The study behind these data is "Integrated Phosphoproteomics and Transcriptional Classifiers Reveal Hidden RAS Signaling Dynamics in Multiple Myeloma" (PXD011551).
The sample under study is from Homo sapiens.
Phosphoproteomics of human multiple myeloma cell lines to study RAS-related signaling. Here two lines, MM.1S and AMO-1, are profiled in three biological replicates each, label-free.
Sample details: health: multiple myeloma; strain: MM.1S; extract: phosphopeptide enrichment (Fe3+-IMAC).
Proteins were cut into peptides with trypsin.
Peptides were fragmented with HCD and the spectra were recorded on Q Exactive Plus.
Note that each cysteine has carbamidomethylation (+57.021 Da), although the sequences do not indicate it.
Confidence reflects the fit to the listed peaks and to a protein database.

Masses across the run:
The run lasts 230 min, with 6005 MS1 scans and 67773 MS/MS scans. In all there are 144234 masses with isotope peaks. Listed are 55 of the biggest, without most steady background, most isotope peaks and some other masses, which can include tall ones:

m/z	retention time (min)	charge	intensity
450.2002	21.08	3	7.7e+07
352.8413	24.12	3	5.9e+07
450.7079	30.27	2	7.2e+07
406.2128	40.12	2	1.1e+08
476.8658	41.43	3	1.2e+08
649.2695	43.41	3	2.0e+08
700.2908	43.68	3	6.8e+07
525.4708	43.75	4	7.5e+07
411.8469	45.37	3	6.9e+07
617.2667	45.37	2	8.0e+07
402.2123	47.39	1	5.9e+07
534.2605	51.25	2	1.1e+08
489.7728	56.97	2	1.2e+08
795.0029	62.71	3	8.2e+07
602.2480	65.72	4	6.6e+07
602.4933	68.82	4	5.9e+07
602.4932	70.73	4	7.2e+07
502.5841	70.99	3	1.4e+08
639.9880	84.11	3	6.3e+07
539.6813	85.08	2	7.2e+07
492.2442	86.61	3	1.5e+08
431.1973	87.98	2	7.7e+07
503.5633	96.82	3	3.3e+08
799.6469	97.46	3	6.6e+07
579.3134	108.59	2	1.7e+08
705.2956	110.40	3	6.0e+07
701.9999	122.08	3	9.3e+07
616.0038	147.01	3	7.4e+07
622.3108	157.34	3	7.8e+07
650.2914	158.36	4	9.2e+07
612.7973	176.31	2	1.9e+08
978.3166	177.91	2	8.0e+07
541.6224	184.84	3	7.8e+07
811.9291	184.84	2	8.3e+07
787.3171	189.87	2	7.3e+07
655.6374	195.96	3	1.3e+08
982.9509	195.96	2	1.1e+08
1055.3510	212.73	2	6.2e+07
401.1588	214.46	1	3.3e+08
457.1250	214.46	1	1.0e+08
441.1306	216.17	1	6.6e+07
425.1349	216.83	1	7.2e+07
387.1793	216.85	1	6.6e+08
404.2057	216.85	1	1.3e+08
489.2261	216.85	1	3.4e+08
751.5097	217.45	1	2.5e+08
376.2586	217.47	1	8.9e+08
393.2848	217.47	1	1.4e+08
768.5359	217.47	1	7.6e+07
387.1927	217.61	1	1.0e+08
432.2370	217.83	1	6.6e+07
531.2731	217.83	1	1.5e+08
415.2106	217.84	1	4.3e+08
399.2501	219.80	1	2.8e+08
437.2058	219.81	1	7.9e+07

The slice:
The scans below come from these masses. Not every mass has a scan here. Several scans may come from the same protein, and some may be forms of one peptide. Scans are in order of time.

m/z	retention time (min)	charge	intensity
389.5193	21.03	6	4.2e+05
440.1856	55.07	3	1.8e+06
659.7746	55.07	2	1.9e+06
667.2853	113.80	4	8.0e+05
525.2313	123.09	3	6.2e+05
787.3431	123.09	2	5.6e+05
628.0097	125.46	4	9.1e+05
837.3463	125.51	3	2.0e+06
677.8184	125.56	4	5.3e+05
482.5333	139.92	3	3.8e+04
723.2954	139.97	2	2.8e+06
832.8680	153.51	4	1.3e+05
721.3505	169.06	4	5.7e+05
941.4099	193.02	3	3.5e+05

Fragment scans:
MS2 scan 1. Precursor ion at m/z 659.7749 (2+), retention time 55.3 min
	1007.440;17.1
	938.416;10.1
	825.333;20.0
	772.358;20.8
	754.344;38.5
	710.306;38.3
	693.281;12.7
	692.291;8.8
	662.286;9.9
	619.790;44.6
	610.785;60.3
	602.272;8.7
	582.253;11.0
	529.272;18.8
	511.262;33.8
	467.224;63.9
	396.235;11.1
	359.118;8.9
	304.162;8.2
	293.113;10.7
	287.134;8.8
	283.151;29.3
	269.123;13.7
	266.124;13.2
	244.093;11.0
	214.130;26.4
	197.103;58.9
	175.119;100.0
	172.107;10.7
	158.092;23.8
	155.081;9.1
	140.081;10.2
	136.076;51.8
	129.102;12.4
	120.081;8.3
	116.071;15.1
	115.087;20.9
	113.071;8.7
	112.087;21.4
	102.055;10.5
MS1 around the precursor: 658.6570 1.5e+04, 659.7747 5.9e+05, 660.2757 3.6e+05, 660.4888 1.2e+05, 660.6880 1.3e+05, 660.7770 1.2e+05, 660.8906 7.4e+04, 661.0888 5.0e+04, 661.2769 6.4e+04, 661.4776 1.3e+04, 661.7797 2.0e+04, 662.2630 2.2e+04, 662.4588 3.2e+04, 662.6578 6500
Suggested sequence: GRS(+79.97)IDQDYER, 99%
Source protein: Tight junction protein 2 (TJP2, Q9UDY2)
Explained peaks:
	1007.440;17.1 y(8)-H3PO4
	938.416;10.1 y(7)
	825.333;20.0 y(6)
	772.358;20.8 unknown
	754.344;38.5 b(7)-H3PO4
	710.306;38.3 y(5)
	693.281;12.7 y(5)-NH3
	692.291;8.8 y(5)-H2O
	662.286;9.9 unknown
	619.790;44.6 unknown
	610.785;60.3 parent-H3PO4^2
	602.272;8.7 unknown
	582.253;11.0 y(4)
	529.272;18.8 unknown
	511.262;33.8 b(5)-H3PO4
	467.224;63.9 y(3)
	396.235;11.1 b(4)-H3PO4
	359.118;8.9 int(DQD)
	304.162;8.2 y(2)
	293.113;10.7 int(YE)
	287.134;8.8 y(2)-NH3
	283.151;29.3 b(3)-H3PO4
	269.123;13.7 unknown
	266.124;13.2 unknown
	244.093;11.0 int(DQ)
	214.130;26.4 b(2)
	197.103;58.9 b(2)-NH3
	175.119;100.0 y(1)
	172.107;10.7 unknown
	158.092;23.8 y(1)-NH3
	155.081;9.1 unknown
	140.081;10.2 unknown
	136.076;51.8 Imm-Y
	129.102;12.4 unknown
	120.081;8.3 unknown
	116.071;15.1 unknown
	115.087;20.9 unknown
	113.071;8.7 unknown
	112.087;21.4 Imm-R-NH3
	102.055;10.5 Imm-E

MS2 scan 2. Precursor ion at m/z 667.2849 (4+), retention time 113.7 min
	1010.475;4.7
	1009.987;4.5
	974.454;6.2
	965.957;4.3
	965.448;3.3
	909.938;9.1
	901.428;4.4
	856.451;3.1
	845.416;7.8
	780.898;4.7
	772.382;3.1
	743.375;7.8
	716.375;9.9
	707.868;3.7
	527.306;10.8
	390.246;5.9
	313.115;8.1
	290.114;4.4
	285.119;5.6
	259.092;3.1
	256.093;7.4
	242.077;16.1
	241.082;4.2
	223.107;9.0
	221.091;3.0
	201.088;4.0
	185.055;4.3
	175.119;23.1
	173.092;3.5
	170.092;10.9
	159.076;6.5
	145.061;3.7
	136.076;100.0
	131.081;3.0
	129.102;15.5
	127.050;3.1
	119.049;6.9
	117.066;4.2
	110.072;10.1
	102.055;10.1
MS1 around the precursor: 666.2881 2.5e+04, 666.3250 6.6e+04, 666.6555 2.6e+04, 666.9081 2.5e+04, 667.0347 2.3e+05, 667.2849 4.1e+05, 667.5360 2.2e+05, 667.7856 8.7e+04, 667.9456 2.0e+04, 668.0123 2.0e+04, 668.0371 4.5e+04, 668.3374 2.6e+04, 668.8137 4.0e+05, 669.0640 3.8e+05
Suggested sequence: GSYGS(+79.97)DAEEEEYRQQLSEHSKR selected as M+1, 45% or GS(+79.97)YGSDAEEEEYRQQLSEHSKR selected as M+1, 45% or GSY(+79.97)GSDAEEEEYRQQLSEHSKR selected as M+1, 10%
The peaks do not settle the modification site.
Source protein: Tight junction protein 2 (TJP2, Q9UDY2)
Explained peaks (first sequence):
	1010.475;4.7 unknown
	1009.987;4.5 y(16)^2
	974.454;6.2 y(15)^2
	965.957;4.3 y(15)-NH3^2
	965.448;3.3 y(15)-H2O^2
	909.938;9.1 y(14)^2
	901.428;4.4 y(14)-NH3^2
	856.451;3.1 y(7)
	845.416;7.8 y(13)^2
	780.898;4.7 y(12)^2
	772.382;3.1 y(12)-NH3^2
	743.375;7.8 y(6)
	716.375;9.9 y(11)^2
	707.868;3.7 y(11)-NH3^2
	527.306;10.8 y(4)
	390.246;5.9 y(3)
	313.115;8.1 unknown
	290.114;4.4 b(3)-H2O
	285.119;5.6 unknown
	259.092;3.1 int(EE)
	256.093;7.4 unknown
	242.077;16.1 unknown
	241.082;4.2 int(EE-H2O)
	223.107;9.0 unknown
	221.091;3.0 int(YG)
	201.088;4.0 int(AE)
	185.055;4.3 unknown
	175.119;23.1 y(1)
	173.092;3.5 int(AE-CO)
	170.092;10.9 unknown
	159.076;6.5 unknown
	145.061;3.7 b(2)
	136.076;100.0 Imm-Y
	131.081;3.0 unknown
	129.102;15.5 unknown
	127.050;3.1 b(2)-H2O
	119.049;6.9 unknown
	117.066;4.2 a(2)
	110.072;10.1 Imm-H
	102.055;10.1 Imm-E

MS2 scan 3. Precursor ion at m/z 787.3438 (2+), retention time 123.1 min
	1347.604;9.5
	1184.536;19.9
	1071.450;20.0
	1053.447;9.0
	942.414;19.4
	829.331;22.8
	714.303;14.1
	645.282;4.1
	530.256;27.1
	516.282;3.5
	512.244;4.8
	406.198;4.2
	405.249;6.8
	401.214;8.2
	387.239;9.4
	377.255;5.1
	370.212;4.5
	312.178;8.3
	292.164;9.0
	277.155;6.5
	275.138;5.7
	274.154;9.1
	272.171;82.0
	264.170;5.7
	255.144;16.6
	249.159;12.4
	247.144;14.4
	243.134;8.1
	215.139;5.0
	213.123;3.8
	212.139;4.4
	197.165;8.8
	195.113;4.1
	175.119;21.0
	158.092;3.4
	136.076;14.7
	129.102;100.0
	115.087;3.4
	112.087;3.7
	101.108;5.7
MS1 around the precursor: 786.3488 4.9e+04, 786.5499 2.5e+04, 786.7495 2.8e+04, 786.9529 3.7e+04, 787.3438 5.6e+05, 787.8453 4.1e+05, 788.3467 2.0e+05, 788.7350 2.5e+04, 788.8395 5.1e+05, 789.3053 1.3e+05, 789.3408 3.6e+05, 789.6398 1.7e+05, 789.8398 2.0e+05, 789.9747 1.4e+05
Suggested sequence: KYIEIDS(+79.97)DEEPR, 99%
Source protein: Protein SDA1 homolog (SDAD1, Q9NVU7)
Explained peaks:
	1347.604;9.5 y(11)-H3PO4
	1184.536;19.9 y(10)-H3PO4
	1071.450;20.0 y(9)-H3PO4
	1053.447;9.0 unknown
	942.414;19.4 y(8)-H3PO4
	829.331;22.8 y(7)-H3PO4
	714.303;14.1 y(6)-H3PO4
	645.282;4.1 y(5)
	530.256;27.1 y(4)
	516.282;3.5 b(4)-H2O
	512.244;4.8 y(4)-H2O
	406.198;4.2 int(YIE)
	405.249;6.8 b(3)
	401.214;8.2 y(3)
	387.239;9.4 b(3)-H2O
	377.255;5.1 a(3)
	370.212;4.5 unknown
	312.178;8.3 unknown
	292.164;9.0 b(2)
	277.155;6.5 int(YI)
	275.138;5.7 b(2)-NH3
	274.154;9.1 b(2)-H2O
	272.171;82.0 y(2)
	264.170;5.7 a(2)
	255.144;16.6 y(2)-NH3
	249.159;12.4 int(YI-CO)
	247.144;14.4 unknown
	243.134;8.1 int(IE)
	215.139;5.0 int(IE-CO)
	213.123;3.8 unknown
	212.139;4.4 unknown
	197.165;8.8 unknown
	195.113;4.1 unknown
	175.119;21.0 y(1)
	158.092;3.4 y(1)-NH3
	136.076;14.7 Imm-Y
	129.102;100.0 unknown
	115.087;3.4 unknown
	112.087;3.7 Imm-R-NH3
	101.108;5.7 a(1)

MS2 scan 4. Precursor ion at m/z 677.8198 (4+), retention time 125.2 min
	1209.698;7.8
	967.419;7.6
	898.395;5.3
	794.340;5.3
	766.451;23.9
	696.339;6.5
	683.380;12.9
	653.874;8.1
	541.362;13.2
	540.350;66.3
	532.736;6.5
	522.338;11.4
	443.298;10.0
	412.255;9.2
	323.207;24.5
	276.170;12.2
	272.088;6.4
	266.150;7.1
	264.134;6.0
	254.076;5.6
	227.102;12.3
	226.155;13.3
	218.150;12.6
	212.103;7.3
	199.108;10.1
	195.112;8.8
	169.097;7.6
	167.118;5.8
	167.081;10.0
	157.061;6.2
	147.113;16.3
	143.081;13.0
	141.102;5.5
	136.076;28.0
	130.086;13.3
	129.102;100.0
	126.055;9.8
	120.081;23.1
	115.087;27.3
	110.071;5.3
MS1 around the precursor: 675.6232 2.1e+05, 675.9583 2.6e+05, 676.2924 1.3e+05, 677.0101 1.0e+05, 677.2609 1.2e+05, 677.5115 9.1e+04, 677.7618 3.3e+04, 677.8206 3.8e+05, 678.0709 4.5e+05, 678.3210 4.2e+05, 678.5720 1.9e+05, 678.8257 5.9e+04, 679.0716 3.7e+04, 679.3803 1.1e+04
Suggested sequence: AAS(+79.97)SDQLRDNS(+79.97)PPPAFKPEPPKAK, 55% or AASS(+79.97)DQLRDNS(+79.97)PPPAFKPEPPKAK, 25% or AAS(+79.97)S(+79.97)DQLRDNSPPPAFKPEPPKAK, 10%
The peaks do not settle the modification site.
Source protein: Tight junction protein 2 (TJP2, Q9UDY2)
Explained peaks (first sequence):
	1209.698;7.8 y(11)
	967.419;7.6 unknown
	898.395;5.3 unknown
	794.340;5.3 unknown
	766.451;23.9 y(7)
	696.339;6.5 unknown
	683.380;12.9 unknown
	653.874;8.1 y(12)^2
	541.362;13.2 unknown
	540.350;66.3 y(5)
	532.736;6.5 unknown
	522.338;11.4 unknown
	443.298;10.0 y(4)
	412.255;9.2 unknown
	323.207;24.5 int(PPK)
	276.170;12.2 unknown
	272.088;6.4 unknown
	266.150;7.1 int(PPA)
	264.134;6.0 unknown
	254.076;5.6 unknown
	227.102;12.3 unknown
	226.155;13.3 unknown
	218.150;12.6 y(2)
	212.103;7.3 b(3)-H3PO4
	199.108;10.1 unknown
	195.112;8.8 unknown
	169.097;7.6 unknown
	167.118;5.8 unknown
	167.081;10.0 unknown
	157.061;6.2 unknown
	147.113;16.3 y(1)
	143.081;13.0 b(2)
	141.102;5.5 unknown
	136.076;28.0 unknown
	130.086;13.3 y(1)-NH3
	129.102;100.0 y(1)-H2O
	126.055;9.8 unknown
	120.081;23.1 Imm-F
	115.087;27.3 a(2)
	110.071;5.3 unknown

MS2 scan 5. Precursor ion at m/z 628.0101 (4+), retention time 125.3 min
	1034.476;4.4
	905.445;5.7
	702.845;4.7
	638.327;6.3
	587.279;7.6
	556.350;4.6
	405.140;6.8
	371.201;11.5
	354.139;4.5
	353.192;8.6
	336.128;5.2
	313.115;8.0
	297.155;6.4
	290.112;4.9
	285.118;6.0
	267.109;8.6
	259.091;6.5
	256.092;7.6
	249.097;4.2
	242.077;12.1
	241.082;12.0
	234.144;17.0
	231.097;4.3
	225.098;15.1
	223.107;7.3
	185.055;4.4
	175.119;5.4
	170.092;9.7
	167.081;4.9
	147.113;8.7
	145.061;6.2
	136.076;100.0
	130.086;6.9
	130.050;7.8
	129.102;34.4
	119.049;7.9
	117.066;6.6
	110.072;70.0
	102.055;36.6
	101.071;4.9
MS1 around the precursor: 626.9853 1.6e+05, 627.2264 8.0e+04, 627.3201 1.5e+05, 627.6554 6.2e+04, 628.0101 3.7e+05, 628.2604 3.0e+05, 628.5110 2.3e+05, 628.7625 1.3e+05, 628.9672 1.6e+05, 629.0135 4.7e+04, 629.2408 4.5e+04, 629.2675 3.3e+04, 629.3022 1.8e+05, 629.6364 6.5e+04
Suggested sequence: GSYGS(+79.97)DAEEEEYRQQLSEHSK, 70% or GS(+79.97)YGSDAEEEEYRQQLSEHSK, 15% or GSY(+79.97)GSDAEEEEYRQQLSEHSK, 5%
The peaks do not settle the modification site.
Source protein: Tight junction protein 2 (TJP2, Q9UDY2)
Explained peaks (first sequence):
	1034.476;4.4 unknown
	905.445;5.7 unknown
	702.845;4.7 y(11)^2
	638.327;6.3 y(10)^2
	587.279;7.6 y(5)
	556.350;4.6 unknown
	405.140;6.8 unknown
	371.201;11.5 y(3)
	354.139;4.5 int(SEH)
	353.192;8.6 y(3)-H2O
	336.128;5.2 int(SEH-H2O)
	313.115;8.0 unknown
	297.155;6.4 unknown
	290.112;4.9 b(3)-H2O
	285.118;6.0 unknown
	267.109;8.6 int(EH)
	259.091;6.5 int(EE)
	256.092;7.6 unknown
	249.097;4.2 int(EH-H2O)
	242.077;12.1 unknown
	241.082;12.0 int(EE-H2O)
	234.144;17.0 y(2)
	231.097;4.3 int(EE-CO)
	225.098;15.1 int(HS)
	223.107;7.3 unknown
	185.055;4.4 unknown
	175.119;5.4 unknown
	170.092;9.7 unknown
	167.081;4.9 unknown
	147.113;8.7 y(1)
	145.061;6.2 b(2)
	136.076;100.0 Imm-Y
	130.086;6.9 y(1)-NH3
	130.050;7.8 unknown
	129.102;34.4 y(1)-H2O
	119.049;7.9 unknown
	117.066;6.6 a(2)
	110.072;70.0 Imm-H
	102.055;36.6 Imm-E
	101.071;4.9 Imm-Q

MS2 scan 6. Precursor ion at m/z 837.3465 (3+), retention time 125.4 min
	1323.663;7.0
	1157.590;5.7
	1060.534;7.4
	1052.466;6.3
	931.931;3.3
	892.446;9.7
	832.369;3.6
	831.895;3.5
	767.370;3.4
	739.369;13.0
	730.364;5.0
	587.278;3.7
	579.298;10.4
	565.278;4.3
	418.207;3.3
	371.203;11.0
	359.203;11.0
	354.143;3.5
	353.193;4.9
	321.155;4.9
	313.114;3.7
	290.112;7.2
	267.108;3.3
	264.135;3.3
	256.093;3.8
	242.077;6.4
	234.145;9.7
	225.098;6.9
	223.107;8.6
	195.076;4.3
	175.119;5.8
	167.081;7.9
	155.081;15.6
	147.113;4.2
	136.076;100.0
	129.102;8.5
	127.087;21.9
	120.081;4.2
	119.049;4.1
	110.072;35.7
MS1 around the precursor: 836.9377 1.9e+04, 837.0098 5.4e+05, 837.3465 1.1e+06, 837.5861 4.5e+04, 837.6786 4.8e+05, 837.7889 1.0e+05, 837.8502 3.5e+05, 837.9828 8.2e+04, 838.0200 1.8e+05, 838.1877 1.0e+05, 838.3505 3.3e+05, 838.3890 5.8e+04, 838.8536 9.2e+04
Suggested sequence: GSYGS(+79.97)DAEEEEYRQQLSEHSK selected as M+1, 80% or GS(+79.97)YGSDAEEEEYRQQLSEHSK selected as M+1, 10%
The peaks do not settle the modification site.
Source protein: Tight junction protein 2 (TJP2, Q9UDY2)
Explained peaks (first sequence):
	1323.663;7.0 unknown
	1157.590;5.7 unknown
	1060.534;7.4 unknown
	1052.466;6.3 y(18)-H3PO4^2
	931.931;3.3 y(15)^2
	892.446;9.7 unknown
	832.369;3.6 unknown
	831.895;3.5 y(13)^2
	767.370;3.4 y(12)^2
	739.369;13.0 unknown
	730.364;5.0 unknown
	587.278;3.7 y(5)
	579.298;10.4 unknown
	565.278;4.3 unknown
	418.207;3.3 unknown
	371.203;11.0 y(3)
	359.203;11.0 unknown
	354.143;3.5 int(SEH)
	353.193;4.9 y(3)-H2O
	321.155;4.9 unknown
	313.114;3.7 unknown
	290.112;7.2 b(3)-H2O
	267.108;3.3 int(EH)
	264.135;3.3 unknown
	256.093;3.8 unknown
	242.077;6.4 unknown
	234.145;9.7 y(2)
	225.098;6.9 int(HS)
	223.107;8.6 unknown
	195.076;4.3 unknown
	175.119;5.8 unknown
	167.081;7.9 unknown
	155.081;15.6 unknown
	147.113;4.2 y(1)
	136.076;100.0 Imm-Y
	129.102;8.5 y(1)-H2O
	127.087;21.9 unknown
	120.081;4.2 unknown
	119.049;4.1 unknown
	110.072;35.7 Imm-H

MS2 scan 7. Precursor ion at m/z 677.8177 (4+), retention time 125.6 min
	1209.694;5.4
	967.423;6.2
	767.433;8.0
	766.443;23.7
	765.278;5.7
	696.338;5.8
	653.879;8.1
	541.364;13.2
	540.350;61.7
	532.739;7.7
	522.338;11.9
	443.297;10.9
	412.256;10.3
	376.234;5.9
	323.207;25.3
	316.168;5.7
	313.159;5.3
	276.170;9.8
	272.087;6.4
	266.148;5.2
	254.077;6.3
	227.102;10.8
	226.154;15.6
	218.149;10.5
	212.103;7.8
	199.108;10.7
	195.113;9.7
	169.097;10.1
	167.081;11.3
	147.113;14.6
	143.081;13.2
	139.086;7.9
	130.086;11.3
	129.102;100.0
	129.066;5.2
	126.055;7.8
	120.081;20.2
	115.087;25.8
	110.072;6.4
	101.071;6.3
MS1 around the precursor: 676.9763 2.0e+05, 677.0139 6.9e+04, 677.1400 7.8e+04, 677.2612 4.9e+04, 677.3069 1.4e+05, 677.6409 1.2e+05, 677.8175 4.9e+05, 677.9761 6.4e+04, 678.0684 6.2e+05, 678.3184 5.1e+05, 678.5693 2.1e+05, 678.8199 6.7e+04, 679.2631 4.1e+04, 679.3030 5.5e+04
Suggested sequence: AAS(+79.97)SDQLRDNS(+79.97)PPPAFKPEPPKAK, 55% or AASS(+79.97)DQLRDNS(+79.97)PPPAFKPEPPKAK, 25% or AAS(+79.97)S(+79.97)DQLRDNSPPPAFKPEPPKAK, 10%
The peaks do not settle the modification site.
Source protein: Tight junction protein 2 (TJP2, Q9UDY2)
Explained peaks (first sequence):
	1209.694;5.4 y(11)
	967.423;6.2 unknown
	767.433;8.0 unknown
	766.443;23.7 y(7)
	765.278;5.7 unknown
	696.338;5.8 unknown
	653.879;8.1 y(12)^2
	541.364;13.2 unknown
	540.350;61.7 y(5)
	532.739;7.7 unknown
	522.338;11.9 unknown
	443.297;10.9 y(4)
	412.256;10.3 unknown
	376.234;5.9 unknown
	323.207;25.3 int(PPK)
	316.168;5.7 int(PAF)
	313.159;5.3 unknown
	276.170;9.8 unknown
	272.087;6.4 unknown
	266.148;5.2 int(PPA)
	254.077;6.3 unknown
	227.102;10.8 unknown
	226.154;15.6 unknown
	218.149;10.5 y(2)
	212.103;7.8 b(3)-H3PO4
	199.108;10.7 unknown
	195.113;9.7 unknown
	169.097;10.1 unknown
	167.081;11.3 unknown
	147.113;14.6 y(1)
	143.081;13.2 b(2)
	139.086;7.9 unknown
	130.086;11.3 y(1)-NH3
	129.102;100.0 y(1)-H2O
	129.066;5.2 unknown
	126.055;7.8 unknown
	120.081;20.2 Imm-F
	115.087;25.8 a(2)
	110.072;6.4 unknown
	101.071;6.3 Imm-Q

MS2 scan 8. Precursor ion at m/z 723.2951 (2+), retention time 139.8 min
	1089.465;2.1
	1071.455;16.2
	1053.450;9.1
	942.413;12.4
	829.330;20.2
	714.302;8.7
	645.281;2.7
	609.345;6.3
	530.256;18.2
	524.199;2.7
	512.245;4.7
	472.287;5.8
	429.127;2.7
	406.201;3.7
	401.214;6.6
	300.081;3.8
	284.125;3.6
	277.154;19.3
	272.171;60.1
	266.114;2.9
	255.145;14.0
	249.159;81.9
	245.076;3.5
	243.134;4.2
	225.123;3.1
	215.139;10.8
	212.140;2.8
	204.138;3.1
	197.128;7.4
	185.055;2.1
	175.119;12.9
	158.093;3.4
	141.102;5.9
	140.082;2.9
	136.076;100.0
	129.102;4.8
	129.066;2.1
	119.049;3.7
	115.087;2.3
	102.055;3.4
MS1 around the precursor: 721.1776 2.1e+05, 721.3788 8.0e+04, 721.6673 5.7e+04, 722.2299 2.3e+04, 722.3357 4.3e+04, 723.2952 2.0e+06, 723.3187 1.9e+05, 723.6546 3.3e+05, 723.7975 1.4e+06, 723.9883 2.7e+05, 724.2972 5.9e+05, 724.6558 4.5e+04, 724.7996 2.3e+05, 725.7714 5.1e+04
Compared with scan 3, this peptide measures about 128.10 Da lighter. Shared peaks include that scan's y(1), y(2), y(3), y(4) and y(5). Shifted by that mass: that scan's b(3) to 277.15 (b(2) here).
Suggested sequence: YIEIDS(+79.97)DEEPR, 99%
Source protein: Protein SDA1 homolog (SDAD1, Q9NVU7)
Explained peaks:
	1089.465;2.1 unknown
	1071.455;16.2 y(9)-H3PO4
	1053.450;9.1 unknown
	942.413;12.4 y(8)-H3PO4
	829.330;20.2 y(7)-H3PO4
	714.302;8.7 unknown
	645.281;2.7 y(5)
	609.345;6.3 unknown
	530.256;18.2 y(4)
	524.199;2.7 unknown
	512.245;4.7 y(4)-H2O
	472.287;5.8 unknown
	429.127;2.7 unknown
	406.201;3.7 b(3)
	401.214;6.6 y(3)
	300.081;3.8 unknown
	284.125;3.6 unknown
	277.154;19.3 b(2)
	272.171;60.1 y(2)
	266.114;2.9 unknown
	255.145;14.0 y(2)-NH3
	249.159;81.9 a(2)
	245.076;3.5 int(DE)
	243.134;4.2 int(IE)
	225.123;3.1 int(IE-H2O)
	215.139;10.8 int(IE-CO)
	212.140;2.8 unknown
	204.138;3.1 unknown
	197.128;7.4 unknown
	185.055;2.1 unknown
	175.119;12.9 y(1)
	158.093;3.4 y(1)-NH3
	141.102;5.9 unknown
	140.082;2.9 unknown
	136.076;100.0 Imm-Y
	129.102;4.8 unknown
	129.066;2.1 unknown
	119.049;3.7 unknown
	115.087;2.3 unknown
	102.055;3.4 Imm-E

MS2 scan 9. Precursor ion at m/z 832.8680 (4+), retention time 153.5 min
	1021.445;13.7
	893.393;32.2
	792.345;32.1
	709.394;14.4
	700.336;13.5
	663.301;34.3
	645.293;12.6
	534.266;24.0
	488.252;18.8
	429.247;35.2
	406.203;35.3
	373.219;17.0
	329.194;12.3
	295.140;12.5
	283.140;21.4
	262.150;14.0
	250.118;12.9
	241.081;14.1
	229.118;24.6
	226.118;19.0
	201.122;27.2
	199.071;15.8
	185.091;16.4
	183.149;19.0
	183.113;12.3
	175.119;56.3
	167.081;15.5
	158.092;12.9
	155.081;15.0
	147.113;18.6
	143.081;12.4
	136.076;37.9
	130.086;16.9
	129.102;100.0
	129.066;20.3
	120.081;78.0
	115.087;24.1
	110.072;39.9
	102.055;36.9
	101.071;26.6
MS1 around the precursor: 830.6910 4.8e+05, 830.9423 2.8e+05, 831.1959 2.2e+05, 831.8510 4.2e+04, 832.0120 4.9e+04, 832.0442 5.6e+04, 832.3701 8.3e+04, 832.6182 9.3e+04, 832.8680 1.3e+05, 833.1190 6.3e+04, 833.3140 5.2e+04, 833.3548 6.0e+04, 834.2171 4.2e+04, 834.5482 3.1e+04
Suggested sequence: AAFTT(+79.97)PDHAPLSPQSSVASSGSEQTEEQGSSR selected as M+2, 40% or AAFTTPDHAPLS(+79.97)PQSSVASSGSEQTEEQGSSR selected as M+2, 25% or AAFT(+79.97)TPDHAPLSPQSSVASSGSEQTEEQGSSR selected as M+2, 10% or something unlisted, 25%
The peaks do not settle the modification site.
Source protein: Protein Smaug homolog 2 (SAMD4B, Q5PRF9), if the peptide is right
Explained peaks (first sequence):
	1021.445;13.7 y(9)
	893.393;32.2 y(8)
	792.345;32.1 y(7)
	709.394;14.4 unknown
	700.336;13.5 unknown
	663.301;34.3 y(6)
	645.293;12.6 unknown
	534.266;24.0 y(5)
	488.252;18.8 unknown
	429.247;35.2 unknown
	406.203;35.3 y(4)
	373.219;17.0 unknown
	329.194;12.3 unknown
	295.140;12.5 unknown
	283.140;21.4 unknown
	262.150;14.0 y(2)
	250.118;12.9 unknown
	241.081;14.1 unknown
	229.118;24.6 unknown
	226.118;19.0 int(PQ)
	201.122;27.2 int(LS)
	199.071;15.8 unknown
	185.091;16.4 int(SP)
	183.149;19.0 unknown
	183.113;12.3 int(LS-H2O)
	175.119;56.3 y(1)
	167.081;15.5 int(SP-H2O)
	158.092;12.9 y(1)-NH3
	155.081;15.0 unknown
	147.113;18.6 unknown
	143.081;12.4 b(2)
	136.076;37.9 unknown
	130.086;16.9 unknown
	129.102;100.0 unknown
	129.066;20.3 unknown
	120.081;78.0 Imm-F
	115.087;24.1 a(2)
	110.072;39.9 Imm-H
	102.055;36.9 Imm-E
	101.071;26.6 Imm-Q

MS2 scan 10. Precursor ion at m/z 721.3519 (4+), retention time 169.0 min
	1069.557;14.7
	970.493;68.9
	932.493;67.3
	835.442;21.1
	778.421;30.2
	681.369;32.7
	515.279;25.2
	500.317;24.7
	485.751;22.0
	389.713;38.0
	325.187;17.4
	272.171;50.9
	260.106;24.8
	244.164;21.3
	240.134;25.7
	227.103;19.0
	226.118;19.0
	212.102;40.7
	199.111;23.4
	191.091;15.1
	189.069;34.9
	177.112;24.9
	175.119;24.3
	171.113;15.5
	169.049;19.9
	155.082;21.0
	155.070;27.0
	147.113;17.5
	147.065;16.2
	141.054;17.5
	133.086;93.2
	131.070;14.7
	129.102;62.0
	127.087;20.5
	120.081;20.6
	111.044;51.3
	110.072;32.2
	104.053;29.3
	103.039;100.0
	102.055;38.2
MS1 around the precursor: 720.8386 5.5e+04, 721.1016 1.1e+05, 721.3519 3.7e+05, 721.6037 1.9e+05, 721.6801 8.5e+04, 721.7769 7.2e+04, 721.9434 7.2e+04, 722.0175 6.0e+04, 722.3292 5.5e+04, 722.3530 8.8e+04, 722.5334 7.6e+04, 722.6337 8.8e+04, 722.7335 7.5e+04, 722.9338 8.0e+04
Suggested sequence: MGATPT(+79.97)PFKSTGDIAGTVVPETNKEPR selected as M+1, 25% or MGAT(+79.97)PTPFKSTGDIAGTVVPETNKEPR selected as M+1, 15% or MGATPTPFKS(+79.97)TGDIAGTVVPETNKEPR selected as M+1, 10% or MGATPTPFKSTGDIAGT(+79.97)VVPETNKEPR selected as M+1, 5% or something unlisted, 45%
The peaks do not settle the modification site.
Source protein: Tight junction protein 2 (TJP2, Q9UDY2), if the peptide is right
Explained peaks (first sequence):
	1069.557;14.7 y(9)
	970.493;68.9 y(8)
	932.493;67.3 unknown
	835.442;21.1 unknown
	778.421;30.2 unknown
	681.369;32.7 unknown
	515.279;25.2 unknown
	500.317;24.7 unknown
	485.751;22.0 y(8)^2
	389.713;38.0 unknown
	325.187;17.4 unknown
	272.171;50.9 y(2)
	260.106;24.8 b(3)
	244.164;21.3 unknown
	240.134;25.7 unknown
	227.103;19.0 unknown
	226.118;19.0 unknown
	212.102;40.7 unknown
	199.111;23.4 unknown
	191.091;15.1 unknown
	189.069;34.9 b(2)
	177.112;24.9 unknown
	175.119;24.3 y(1)
	171.113;15.5 unknown
	169.049;19.9 unknown
	155.082;21.0 unknown
	155.070;27.0 unknown
	147.113;17.5 unknown
	147.065;16.2 unknown
	141.054;17.5 unknown
	133.086;93.2 unknown
	131.070;14.7 unknown
	129.102;62.0 unknown
	127.087;20.5 unknown
	120.081;20.6 Imm-F
	111.044;51.3 unknown
	110.072;32.2 unknown
	104.053;29.3 Imm-M
	103.039;100.0 unknown
	102.055;38.2 Imm-E

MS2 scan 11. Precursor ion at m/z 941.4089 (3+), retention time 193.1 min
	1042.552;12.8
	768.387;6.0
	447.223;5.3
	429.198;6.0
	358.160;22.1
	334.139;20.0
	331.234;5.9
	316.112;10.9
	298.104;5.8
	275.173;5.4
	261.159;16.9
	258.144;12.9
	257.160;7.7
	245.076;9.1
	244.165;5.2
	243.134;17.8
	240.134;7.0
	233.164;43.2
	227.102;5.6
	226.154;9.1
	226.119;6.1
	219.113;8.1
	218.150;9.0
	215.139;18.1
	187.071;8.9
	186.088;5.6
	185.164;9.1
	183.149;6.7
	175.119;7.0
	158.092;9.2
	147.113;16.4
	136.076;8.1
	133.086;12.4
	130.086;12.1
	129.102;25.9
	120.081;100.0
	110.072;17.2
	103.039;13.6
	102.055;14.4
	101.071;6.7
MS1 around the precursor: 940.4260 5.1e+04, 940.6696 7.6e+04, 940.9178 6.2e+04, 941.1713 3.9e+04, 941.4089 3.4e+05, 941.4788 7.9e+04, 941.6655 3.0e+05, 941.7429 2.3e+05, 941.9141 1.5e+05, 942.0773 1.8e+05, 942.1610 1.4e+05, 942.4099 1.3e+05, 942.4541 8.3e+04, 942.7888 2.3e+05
Suggested sequence: LEDAFIVIS(+79.97)DS(+79.97)DGEEPKEENGLQK, 90%
Source protein: BRCA1-A complex subunit RAP80 (UIMC1, Q96RL1)
Explained peaks:
	1042.552;12.8 y(9)
	768.387;6.0 unknown
	447.223;5.3 int(DAFI)
	429.198;6.0 b(4)
	358.160;22.1 b(3)
	334.139;20.0 int(DAF)
	331.234;5.9 unknown
	316.112;10.9 int(EDA)
	298.104;5.8 int(EDA-H2O)
	275.173;5.4 y(2)
	261.159;16.9 int(FI)
	258.144;12.9 y(2)-NH3
	257.160;7.7 y(2)-H2O
	245.076;9.1 int(ED)
	244.165;5.2 unknown
	243.134;17.8 b(2)
	240.134;7.0 unknown
	233.164;43.2 int(FI-CO)
	227.102;5.6 int(EP)
	226.154;9.1 int(PK)
	226.119;6.1 unknown
	219.113;8.1 int(AF)
	218.150;9.0 unknown
	215.139;18.1 a(2)
	187.071;8.9 int(DA)
	186.088;5.6 unknown
	185.164;9.1 unknown
	183.149;6.7 unknown
	175.119;7.0 unknown
	158.092;9.2 unknown
	147.113;16.4 y(1)
	136.076;8.1 unknown
	133.086;12.4 unknown
	130.086;12.1 y(1)-NH3
	129.102;25.9 y(1)-H2O
	120.081;100.0 Imm-F
	110.072;17.2 unknown
	103.039;13.6 unknown
	102.055;14.4 Imm-E
	101.071;6.7 Imm-Q

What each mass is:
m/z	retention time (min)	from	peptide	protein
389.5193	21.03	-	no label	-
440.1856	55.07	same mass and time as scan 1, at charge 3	GRS(+79.97)IDQDYER	TJP2
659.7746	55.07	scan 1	GRS(+79.97)IDQDYER	TJP2
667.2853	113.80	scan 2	GSYGS(+79.97)DAEEEEYRQQLSEHSKR selected as M+1 (site uncertain)	TJP2
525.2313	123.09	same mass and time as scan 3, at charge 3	KYIEIDS(+79.97)DEEPR	SDAD1
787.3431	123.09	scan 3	KYIEIDS(+79.97)DEEPR	SDAD1
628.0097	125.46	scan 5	GSYGS(+79.97)DAEEEEYRQQLSEHSK (site uncertain)	TJP2
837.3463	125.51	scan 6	GSYGS(+79.97)DAEEEEYRQQLSEHSK selected as M+1 (site uncertain)	TJP2
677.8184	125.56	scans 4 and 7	AAS(+79.97)SDQLRDNS(+79.97)PPPAFKPEPPKAK (site uncertain)	TJP2
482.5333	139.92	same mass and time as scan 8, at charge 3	YIEIDS(+79.97)DEEPR	SDAD1
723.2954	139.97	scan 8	YIEIDS(+79.97)DEEPR	SDAD1
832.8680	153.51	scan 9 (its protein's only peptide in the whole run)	AAFTT(+79.97)PDHAPLSPQSSVASSGSEQTEEQGSSR selected as M+2 (only a guess)	SAMD4B, if the peptide is right (rests on one peptide)
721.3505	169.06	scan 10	MGATPT(+79.97)PFKSTGDIAGTVVPETNKEPR selected as M+1 (only a guess)	TJP2, if the peptide is right
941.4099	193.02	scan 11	LEDAFIVIS(+79.97)DS(+79.97)DGEEPKEENGLQK	UIMC1

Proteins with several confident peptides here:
- Scans 1, 2, 4, 5, 6 and 7: 4 peptides of Tight junction protein 2 (TJP2, Q9UDY2). These scans cover residues 242-251, 976-999 and 1155-1176 of its 1190 residues. Scan 10 may belong here too.
- Scans 3 and 8: 2 peptides of Protein SDA1 homolog (SDAD1, Q9NVU7). These scans cover residues 579-590 of its 687 residues.